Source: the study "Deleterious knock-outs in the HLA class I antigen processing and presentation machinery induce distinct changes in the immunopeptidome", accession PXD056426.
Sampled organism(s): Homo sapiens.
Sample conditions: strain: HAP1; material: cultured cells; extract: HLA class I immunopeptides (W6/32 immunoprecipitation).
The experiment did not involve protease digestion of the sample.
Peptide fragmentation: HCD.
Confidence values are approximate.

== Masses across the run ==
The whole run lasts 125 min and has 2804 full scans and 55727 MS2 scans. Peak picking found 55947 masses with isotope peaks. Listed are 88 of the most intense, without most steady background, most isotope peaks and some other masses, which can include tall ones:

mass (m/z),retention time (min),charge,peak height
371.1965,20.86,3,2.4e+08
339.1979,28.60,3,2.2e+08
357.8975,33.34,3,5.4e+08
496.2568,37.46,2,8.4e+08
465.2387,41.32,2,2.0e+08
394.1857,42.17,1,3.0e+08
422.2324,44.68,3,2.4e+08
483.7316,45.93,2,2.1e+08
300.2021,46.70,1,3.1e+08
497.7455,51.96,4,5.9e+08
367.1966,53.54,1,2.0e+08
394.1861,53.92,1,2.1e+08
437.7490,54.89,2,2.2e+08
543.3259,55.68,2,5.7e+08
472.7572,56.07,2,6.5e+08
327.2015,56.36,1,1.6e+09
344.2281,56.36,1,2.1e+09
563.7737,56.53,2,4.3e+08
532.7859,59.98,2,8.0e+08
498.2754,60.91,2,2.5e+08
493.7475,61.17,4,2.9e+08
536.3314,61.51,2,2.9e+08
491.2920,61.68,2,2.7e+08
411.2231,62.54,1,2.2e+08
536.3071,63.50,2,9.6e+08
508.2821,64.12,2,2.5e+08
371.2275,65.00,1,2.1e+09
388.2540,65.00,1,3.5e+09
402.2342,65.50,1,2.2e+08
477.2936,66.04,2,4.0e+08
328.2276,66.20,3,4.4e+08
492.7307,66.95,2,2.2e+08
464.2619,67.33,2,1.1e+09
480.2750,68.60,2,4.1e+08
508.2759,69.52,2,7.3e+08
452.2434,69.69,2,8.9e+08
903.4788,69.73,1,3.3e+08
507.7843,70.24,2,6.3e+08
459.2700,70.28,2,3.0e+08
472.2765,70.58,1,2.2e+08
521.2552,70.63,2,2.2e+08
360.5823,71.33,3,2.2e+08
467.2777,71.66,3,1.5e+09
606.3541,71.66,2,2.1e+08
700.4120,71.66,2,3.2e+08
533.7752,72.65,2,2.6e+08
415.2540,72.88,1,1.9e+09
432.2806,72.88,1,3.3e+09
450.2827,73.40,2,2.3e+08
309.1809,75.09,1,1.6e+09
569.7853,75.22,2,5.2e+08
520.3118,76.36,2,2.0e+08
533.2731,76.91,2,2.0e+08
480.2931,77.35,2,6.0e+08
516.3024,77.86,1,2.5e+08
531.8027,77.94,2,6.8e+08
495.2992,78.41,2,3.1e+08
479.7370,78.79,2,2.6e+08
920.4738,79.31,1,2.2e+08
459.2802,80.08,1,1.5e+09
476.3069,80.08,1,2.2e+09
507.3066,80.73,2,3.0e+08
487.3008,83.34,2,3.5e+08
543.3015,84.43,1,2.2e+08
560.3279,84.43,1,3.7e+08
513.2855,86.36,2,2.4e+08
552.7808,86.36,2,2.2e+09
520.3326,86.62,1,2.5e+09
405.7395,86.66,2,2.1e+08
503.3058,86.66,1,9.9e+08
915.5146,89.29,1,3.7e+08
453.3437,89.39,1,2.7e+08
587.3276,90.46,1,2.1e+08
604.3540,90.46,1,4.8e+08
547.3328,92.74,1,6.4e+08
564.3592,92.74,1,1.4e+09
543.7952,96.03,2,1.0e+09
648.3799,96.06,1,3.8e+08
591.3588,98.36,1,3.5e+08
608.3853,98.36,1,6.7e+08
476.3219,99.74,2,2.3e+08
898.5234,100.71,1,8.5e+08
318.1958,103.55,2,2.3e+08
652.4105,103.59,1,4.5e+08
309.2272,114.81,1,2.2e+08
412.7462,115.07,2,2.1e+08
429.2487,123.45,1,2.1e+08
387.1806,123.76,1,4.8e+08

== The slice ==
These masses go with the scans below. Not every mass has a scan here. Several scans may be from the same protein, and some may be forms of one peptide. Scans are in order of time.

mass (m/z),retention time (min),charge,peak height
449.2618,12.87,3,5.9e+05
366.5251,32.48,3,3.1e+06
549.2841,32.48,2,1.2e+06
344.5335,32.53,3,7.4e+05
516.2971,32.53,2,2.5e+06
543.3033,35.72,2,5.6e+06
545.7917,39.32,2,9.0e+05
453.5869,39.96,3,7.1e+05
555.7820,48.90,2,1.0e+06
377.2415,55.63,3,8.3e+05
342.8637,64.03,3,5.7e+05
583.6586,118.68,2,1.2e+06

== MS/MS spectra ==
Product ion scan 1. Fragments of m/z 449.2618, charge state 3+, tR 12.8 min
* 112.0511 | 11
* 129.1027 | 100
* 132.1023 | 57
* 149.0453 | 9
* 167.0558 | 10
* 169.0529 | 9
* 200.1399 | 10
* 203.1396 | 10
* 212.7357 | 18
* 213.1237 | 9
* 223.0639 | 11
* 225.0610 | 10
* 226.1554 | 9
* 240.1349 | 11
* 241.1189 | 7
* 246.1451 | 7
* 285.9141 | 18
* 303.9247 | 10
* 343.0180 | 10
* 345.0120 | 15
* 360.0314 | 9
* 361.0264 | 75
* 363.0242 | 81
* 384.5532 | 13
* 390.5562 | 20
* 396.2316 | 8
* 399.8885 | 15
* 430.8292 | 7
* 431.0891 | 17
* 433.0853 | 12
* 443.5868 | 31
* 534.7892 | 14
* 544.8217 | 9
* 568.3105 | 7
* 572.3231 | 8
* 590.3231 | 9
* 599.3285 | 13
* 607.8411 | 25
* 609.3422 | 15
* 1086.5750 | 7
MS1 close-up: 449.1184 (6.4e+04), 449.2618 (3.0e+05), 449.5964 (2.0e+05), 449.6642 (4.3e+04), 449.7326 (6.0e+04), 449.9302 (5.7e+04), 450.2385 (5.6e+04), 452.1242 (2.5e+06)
Interpreted peaks: y(1) = 132.1023, y(2) = 203.1396, b(2)-H2O = 240.1349, b(2)-NH3 = 241.1189, parent-NH3+++ = 443.5868, y(10)++ = 544.8217, b(5)-H2O = 568.3105, b(10)++ = 572.3231, b(11)-NH3++ = 599.3285, b(11)++ = 607.8411, y(11)++ = 609.3422
Sequence: KEAKEKAKETAL (prob. 90%)

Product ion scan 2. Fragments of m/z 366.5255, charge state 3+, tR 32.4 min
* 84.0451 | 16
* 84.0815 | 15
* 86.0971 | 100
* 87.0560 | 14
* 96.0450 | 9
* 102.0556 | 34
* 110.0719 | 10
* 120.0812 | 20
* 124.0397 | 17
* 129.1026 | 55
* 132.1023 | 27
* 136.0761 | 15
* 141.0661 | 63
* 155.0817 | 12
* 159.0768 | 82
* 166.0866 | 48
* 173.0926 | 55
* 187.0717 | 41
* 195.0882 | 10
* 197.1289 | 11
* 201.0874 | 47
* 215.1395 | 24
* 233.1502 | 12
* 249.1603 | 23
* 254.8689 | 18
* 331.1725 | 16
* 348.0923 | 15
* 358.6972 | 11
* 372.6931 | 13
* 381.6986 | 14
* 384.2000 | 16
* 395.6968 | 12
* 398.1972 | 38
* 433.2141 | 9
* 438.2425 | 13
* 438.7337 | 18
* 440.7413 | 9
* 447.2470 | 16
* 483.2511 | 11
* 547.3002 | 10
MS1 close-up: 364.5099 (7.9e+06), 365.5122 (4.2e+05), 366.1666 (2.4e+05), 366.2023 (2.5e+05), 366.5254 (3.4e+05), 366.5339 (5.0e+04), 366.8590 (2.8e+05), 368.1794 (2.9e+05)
Interpreted peaks: Imm-E-H2O = 84.0451, Imm-K-NH3 = 84.0815, Imm-L/I = 86.0971, Imm-N = 87.0560, Imm-E = 102.0556, Imm-H = 110.0719, y(1) = 132.1023, a(2) = 159.0768, b(2) = 187.0717, y(2)-H2O = 215.1395, y(2) = 233.1502, b(8)++ = 433.2141, y(8)-H2O++ = 447.2470
Sequence: GEELKGHNTL (prob. 90%)

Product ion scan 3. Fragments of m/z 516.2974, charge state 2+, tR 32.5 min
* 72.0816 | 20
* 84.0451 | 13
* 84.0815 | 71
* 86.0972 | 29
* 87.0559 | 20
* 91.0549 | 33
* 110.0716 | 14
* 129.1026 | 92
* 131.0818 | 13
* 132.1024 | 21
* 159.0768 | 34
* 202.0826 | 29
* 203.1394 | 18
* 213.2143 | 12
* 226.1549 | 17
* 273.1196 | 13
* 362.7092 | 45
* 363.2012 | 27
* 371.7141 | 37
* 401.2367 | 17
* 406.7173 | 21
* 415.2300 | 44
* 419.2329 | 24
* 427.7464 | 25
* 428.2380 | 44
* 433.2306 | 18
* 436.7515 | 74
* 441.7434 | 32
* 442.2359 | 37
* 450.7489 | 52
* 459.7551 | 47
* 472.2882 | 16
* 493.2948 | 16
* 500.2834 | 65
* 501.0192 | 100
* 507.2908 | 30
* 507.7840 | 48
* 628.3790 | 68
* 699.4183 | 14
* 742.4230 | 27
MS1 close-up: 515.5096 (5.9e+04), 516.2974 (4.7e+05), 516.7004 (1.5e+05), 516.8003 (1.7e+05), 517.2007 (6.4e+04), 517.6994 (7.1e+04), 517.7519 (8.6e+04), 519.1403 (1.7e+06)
Interpreted peaks: Imm-E-H2O = 84.0451, Imm-K-NH3 = 84.0815, Imm-L/I = 86.0972, Imm-N = 87.0559, internal SA-CO = 131.0818, y(1) = 132.1024, internal SA = 159.0768, internal NS = 202.0826, y(2) = 203.1394, internal NSA = 273.1196, b(6)-H2O++ = 362.7092, b(6)-NH3++ = 363.2012, b(6)++ = 371.7141, b(7)-NH3++ = 406.7173, b(7)++ = 415.2300, b(8)-H2O++ = 441.7434, b(8)-NH3++ = 442.2359, b(8)++ = 450.7489, a(4) = 472.2882, b(4) = 500.2834, parent-H2O++ = 507.2908, parent-NH3++ = 507.7840, b(5) = 628.3790, b(6) = 742.4230
Sequence: RETLKNSAL (prob. 99%)

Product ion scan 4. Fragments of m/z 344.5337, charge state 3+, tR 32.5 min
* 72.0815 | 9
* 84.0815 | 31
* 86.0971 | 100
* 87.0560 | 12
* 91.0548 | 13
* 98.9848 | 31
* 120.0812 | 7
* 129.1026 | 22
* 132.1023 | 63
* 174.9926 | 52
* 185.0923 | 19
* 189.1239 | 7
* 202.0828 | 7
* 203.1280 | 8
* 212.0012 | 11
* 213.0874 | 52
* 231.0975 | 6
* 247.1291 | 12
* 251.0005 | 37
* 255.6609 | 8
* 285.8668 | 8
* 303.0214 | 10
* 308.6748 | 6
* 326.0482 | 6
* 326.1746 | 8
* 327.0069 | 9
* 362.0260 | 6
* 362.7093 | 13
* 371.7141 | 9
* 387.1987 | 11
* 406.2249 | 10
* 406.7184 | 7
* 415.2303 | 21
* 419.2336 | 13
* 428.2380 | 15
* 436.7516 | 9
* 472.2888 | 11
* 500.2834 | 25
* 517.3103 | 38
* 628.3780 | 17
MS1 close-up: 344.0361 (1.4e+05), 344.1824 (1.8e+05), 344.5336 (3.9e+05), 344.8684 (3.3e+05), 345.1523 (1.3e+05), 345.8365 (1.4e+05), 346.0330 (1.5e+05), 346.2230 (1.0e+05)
The same neutral mass as scan 3, at another charge and at about the same time. The peaks in common include that scan's b(4), b(5), b(6)++, b(7)++ and y(1).
Interpreted peaks: Imm-K-NH3 = 84.0815, Imm-L/I = 86.0971, Imm-N = 87.0560, y(1) = 132.1023, b(6)-H2O++ = 362.7093, b(6)++ = 371.7141, b(3) = 387.1987, b(7)-H2O++ = 406.2249, b(7)-NH3++ = 406.7184, b(7)++ = 415.2303, a(4) = 472.2888, b(4) = 500.2834, b(5) = 628.3780
Sequence: RETLKNSAL (prob. 99%)

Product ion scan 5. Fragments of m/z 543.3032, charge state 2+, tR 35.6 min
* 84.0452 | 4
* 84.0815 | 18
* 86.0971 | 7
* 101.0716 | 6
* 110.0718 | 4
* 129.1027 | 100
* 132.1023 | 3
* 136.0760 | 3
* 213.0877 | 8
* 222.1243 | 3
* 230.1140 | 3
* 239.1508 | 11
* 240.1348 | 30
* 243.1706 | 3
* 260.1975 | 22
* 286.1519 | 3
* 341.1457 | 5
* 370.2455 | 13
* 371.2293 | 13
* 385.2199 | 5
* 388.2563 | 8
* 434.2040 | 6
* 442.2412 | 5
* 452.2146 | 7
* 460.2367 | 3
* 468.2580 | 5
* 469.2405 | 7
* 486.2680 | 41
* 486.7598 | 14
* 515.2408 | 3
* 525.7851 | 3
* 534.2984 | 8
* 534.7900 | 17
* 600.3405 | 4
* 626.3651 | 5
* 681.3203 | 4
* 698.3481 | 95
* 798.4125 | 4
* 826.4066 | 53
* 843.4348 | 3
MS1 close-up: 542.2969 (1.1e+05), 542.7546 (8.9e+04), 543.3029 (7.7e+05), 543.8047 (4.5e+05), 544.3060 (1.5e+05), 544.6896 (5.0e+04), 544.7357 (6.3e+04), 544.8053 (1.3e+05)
Interpreted peaks: Imm-E-H2O = 84.0452, Imm-K-NH3 = 84.0815, Imm-L/I = 86.0971, Imm-Q = 101.0716, y(1) = 132.1023, internal PD = 213.0877, y(2)-NH3 = 243.1706, y(2) = 260.1975, b(2) = 286.1519, internal PDQ = 341.1457, y(3)-H2O = 370.2455, y(3)-NH3 = 371.2293, b(3) = 385.2199, y(3) = 388.2563, b(4)-H2O = 468.2580, b(4)-NH3 = 469.2405, b(4) = 486.2680, parent-H2O++ = 534.2984, parent-NH3++ = 534.7900, y(5) = 600.3405, b(6)-NH3 = 681.3203, b(6) = 698.3481, a(7) = 798.4125, b(7) = 826.4066
Sequence: REVTPDQKL (prob. 99%)

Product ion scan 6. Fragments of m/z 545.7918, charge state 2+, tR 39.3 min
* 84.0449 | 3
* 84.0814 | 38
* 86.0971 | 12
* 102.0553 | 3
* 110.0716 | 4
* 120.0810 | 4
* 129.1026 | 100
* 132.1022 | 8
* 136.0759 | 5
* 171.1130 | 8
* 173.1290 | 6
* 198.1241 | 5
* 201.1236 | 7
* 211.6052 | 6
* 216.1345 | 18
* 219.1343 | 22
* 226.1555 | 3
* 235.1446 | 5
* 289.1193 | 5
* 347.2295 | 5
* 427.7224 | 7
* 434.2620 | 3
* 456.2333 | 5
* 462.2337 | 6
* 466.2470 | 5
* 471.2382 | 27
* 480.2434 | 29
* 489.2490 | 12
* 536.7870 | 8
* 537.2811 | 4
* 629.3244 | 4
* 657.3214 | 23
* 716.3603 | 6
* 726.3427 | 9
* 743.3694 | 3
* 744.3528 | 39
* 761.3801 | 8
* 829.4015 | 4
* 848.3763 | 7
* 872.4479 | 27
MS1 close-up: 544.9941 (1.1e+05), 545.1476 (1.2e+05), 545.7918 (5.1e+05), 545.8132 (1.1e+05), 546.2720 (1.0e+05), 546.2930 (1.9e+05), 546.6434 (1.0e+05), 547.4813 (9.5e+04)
Interpreted peaks: Imm-E-H2O = 84.0449, Imm-K-NH3 = 84.0814, Imm-L/I = 86.0971, Imm-E = 102.0553, y(1) = 132.1022, internal SK-H2O = 198.1241, y(2)-H2O = 201.1236, internal SK = 216.1345, y(2) = 219.1343, y(3) = 347.2295, b(7)-H2O++ = 427.7224, y(4) = 434.2620, b(8)-H2O++ = 471.2382, b(8)++ = 480.2434, parent-H2O++ = 536.7870, parent-NH3++ = 537.2811, a(5) = 629.3244, b(5) = 657.3214, a(6) = 716.3603, b(6)-H2O = 726.3427, b(6) = 744.3528, b(7) = 872.4479
Sequence: REEELSKSL (prob. 99%)

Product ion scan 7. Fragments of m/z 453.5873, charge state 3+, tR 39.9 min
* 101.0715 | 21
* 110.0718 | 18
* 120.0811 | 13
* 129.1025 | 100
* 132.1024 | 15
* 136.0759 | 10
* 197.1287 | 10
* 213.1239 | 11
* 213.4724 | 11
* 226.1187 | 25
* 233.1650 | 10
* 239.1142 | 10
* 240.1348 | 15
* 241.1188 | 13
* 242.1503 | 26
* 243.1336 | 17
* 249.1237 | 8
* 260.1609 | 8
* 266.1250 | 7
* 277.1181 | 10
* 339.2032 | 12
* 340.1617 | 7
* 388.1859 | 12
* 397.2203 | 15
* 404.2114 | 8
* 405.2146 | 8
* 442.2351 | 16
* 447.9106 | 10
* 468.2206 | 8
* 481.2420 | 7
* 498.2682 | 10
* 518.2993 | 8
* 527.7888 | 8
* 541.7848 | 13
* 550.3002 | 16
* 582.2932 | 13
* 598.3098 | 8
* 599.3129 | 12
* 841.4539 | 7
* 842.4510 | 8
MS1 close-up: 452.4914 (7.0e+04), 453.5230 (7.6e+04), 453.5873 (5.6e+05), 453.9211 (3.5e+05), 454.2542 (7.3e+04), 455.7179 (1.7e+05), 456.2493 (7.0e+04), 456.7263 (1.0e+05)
Interpreted peaks: Imm-Q = 101.0715, Imm-H = 110.0718, Imm-F = 120.0811, y(1) = 132.1024, internal TH = 239.1142, b(2)-H2O = 240.1348, b(2)-NH3 = 241.1188, y(2)-H2O = 242.1503, y(2)-NH3 = 243.1336, internal EF-CO = 249.1237, y(2) = 260.1609, internal HQ = 266.1250, internal EF = 277.1181, internal TTH = 340.1617, b(3)-NH3 = 388.1859, y(3) = 397.2203, b(3) = 405.2146, parent-NH3+++ = 447.9106, internal TTHQ = 468.2206, y(4)-NH3 = 481.2420, y(4) = 498.2682, b(4) = 518.2993, b(9)-NH3++ = 541.7848, b(9)++ = 550.3002, y(5)-NH3 = 582.2932, y(5) = 599.3129, y(7) = 841.4539
Sequence: KEFLNKTTHQL (prob. 99%)

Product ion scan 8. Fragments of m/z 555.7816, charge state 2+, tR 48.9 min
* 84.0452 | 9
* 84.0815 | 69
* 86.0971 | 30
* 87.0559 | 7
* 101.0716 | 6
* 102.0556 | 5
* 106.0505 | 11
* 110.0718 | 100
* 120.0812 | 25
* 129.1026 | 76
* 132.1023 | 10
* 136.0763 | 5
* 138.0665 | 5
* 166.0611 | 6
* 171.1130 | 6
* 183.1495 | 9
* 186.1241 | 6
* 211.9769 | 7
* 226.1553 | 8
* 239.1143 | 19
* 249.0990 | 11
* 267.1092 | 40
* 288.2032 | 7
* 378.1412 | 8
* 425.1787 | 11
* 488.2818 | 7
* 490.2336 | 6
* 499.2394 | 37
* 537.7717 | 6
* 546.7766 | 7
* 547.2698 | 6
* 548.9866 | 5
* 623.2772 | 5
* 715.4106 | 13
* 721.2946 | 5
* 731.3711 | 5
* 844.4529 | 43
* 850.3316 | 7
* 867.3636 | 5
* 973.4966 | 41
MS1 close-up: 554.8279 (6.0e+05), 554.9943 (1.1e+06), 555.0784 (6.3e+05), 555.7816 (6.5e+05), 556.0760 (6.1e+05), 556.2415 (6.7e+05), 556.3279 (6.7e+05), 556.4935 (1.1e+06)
Interpreted peaks: Imm-E-H2O = 84.0452, Imm-L/I = 86.0971, Imm-N = 87.0559, Imm-E = 102.0556, Imm-H = 110.0718, y(1) = 132.1023, a(2) = 239.1143, b(2)-H2O = 249.0990, b(2) = 267.1092, y(2) = 288.2032, b(3)-H2O = 378.1412, y(4) = 488.2818, b(8)++ = 490.2336, parent-H2O++ = 546.7766, parent-NH3++ = 547.2698, b(5) = 623.2772, y(6) = 715.4106, y(7) = 844.4529, y(8) = 973.4966
Sequence: HEENLAERL (prob. 99%)

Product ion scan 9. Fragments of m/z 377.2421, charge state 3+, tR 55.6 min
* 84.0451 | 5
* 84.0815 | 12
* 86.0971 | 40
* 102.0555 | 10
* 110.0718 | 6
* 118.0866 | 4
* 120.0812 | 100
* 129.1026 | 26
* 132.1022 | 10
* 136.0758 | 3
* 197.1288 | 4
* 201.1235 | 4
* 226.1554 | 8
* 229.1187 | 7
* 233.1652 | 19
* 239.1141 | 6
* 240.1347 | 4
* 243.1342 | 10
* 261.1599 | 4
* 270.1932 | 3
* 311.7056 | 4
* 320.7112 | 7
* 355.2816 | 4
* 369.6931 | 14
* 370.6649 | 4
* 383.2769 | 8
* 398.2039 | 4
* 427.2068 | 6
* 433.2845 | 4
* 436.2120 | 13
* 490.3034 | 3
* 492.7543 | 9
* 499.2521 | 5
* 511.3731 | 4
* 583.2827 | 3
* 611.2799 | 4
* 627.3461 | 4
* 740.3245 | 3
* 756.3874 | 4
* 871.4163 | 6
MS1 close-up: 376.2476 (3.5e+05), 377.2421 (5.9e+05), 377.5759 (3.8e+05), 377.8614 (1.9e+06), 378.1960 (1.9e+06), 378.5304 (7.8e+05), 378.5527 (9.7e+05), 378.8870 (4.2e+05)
Interpreted peaks: Imm-E-H2O = 84.0451, Imm-K-NH3 = 84.0815, Imm-L/I = 86.0971, Imm-E = 102.0555, y(1) = 118.0866, Imm-F = 120.0812, y(3)++ = 197.1288, internal PK = 226.1554, b(2) = 270.1932, b(5)-H2O++ = 311.7056, b(5)++ = 320.7112, a(3) = 355.2816, b(3) = 383.2769, b(7)++ = 433.2845, y(4) = 490.3034, b(4) = 511.3731
Sequence: RLLKEPKFV (prob. 99%)

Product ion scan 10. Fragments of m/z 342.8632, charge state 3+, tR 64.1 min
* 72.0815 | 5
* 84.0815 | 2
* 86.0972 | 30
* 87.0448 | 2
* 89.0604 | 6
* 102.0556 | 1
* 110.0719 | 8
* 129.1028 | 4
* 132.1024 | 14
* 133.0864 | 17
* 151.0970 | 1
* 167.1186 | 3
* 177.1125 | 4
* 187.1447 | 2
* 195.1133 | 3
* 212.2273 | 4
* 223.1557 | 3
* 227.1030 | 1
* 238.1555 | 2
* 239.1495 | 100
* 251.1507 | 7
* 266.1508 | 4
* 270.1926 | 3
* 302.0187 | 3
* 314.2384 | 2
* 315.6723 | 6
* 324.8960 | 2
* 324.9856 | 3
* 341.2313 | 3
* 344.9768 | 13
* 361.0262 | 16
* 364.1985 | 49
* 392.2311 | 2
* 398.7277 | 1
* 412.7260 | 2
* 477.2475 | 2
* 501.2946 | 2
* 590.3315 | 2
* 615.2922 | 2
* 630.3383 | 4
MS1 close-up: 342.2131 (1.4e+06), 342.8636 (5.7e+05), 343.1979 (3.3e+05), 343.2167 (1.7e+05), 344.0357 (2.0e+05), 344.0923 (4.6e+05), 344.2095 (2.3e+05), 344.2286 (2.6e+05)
Interpreted peaks: Imm-L/I = 86.0972, Imm-E = 102.0556, Imm-H = 110.0719, y(1) = 132.1024, a(2) = 223.1557, b(2) = 251.1507, internal PPA = 266.1508, b(5)++ = 315.6723, b(6)++ = 364.1985, b(7)++ = 412.7260, internal LHEP = 477.2475, b(4) = 501.2946, b(5) = 630.3383
Sequence: HLLHEPPAL (prob. 99%)

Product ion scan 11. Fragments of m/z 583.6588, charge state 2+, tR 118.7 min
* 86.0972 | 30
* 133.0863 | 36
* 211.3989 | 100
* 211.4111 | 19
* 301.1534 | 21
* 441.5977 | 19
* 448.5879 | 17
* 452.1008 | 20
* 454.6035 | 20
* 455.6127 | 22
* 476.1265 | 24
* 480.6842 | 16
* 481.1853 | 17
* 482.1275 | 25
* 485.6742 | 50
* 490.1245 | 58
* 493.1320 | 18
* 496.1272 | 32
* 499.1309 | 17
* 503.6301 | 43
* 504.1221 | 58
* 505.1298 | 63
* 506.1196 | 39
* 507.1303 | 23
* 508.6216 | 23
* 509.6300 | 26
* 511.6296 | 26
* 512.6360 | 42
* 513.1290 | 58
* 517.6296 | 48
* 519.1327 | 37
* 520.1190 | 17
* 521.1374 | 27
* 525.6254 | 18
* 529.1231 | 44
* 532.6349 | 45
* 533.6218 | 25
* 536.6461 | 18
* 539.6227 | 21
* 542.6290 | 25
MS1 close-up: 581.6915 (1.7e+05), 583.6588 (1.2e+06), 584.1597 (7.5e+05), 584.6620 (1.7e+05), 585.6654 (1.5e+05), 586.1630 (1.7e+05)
Interpreted peaks: no assignments
Sequence: no reliable match

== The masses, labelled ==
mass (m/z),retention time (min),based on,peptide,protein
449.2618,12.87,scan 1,KEAKEKAKETAL,PRELID1
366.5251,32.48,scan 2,GEELKGHNTL,QARS1
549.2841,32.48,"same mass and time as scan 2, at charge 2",GEELKGHNTL,QARS1
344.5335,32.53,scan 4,RETLKNSAL,QARS1
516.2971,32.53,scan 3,RETLKNSAL,QARS1
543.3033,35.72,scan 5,REVTPDQKL,PRELID1
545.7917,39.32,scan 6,REEELSKSL,ZNF106
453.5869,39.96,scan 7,KEFLNKTTHQL,TRAPPC11
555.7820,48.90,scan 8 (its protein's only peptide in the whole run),HEENLAERL,PATL1 (rests on one peptide)
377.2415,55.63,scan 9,RLLKEPKFV,SEMA3E
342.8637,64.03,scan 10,HLLHEPPAL,TRAPPC11
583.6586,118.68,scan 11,not assigned,-

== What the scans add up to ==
- Scans 1 and 5: 2 peptides of PRELI domain-containing protein 1, mitochondrial (PRELID1, Q9Y255). These scans cover residues 42-50 and 183-194 of its 219 residues.
- Scans 2, 3 and 4: 2 peptides of Glutamine--tRNA ligase (QARS1, P47897). These scans cover residues 21-29 and 362-371 of its 775 residues.
- Scans 7 and 10: 2 peptides of Trafficking protein particle complex subunit 11 (TRAPPC11, Q7Z392). These scans cover residues 211-221 and 757-765 of its 1133 residues.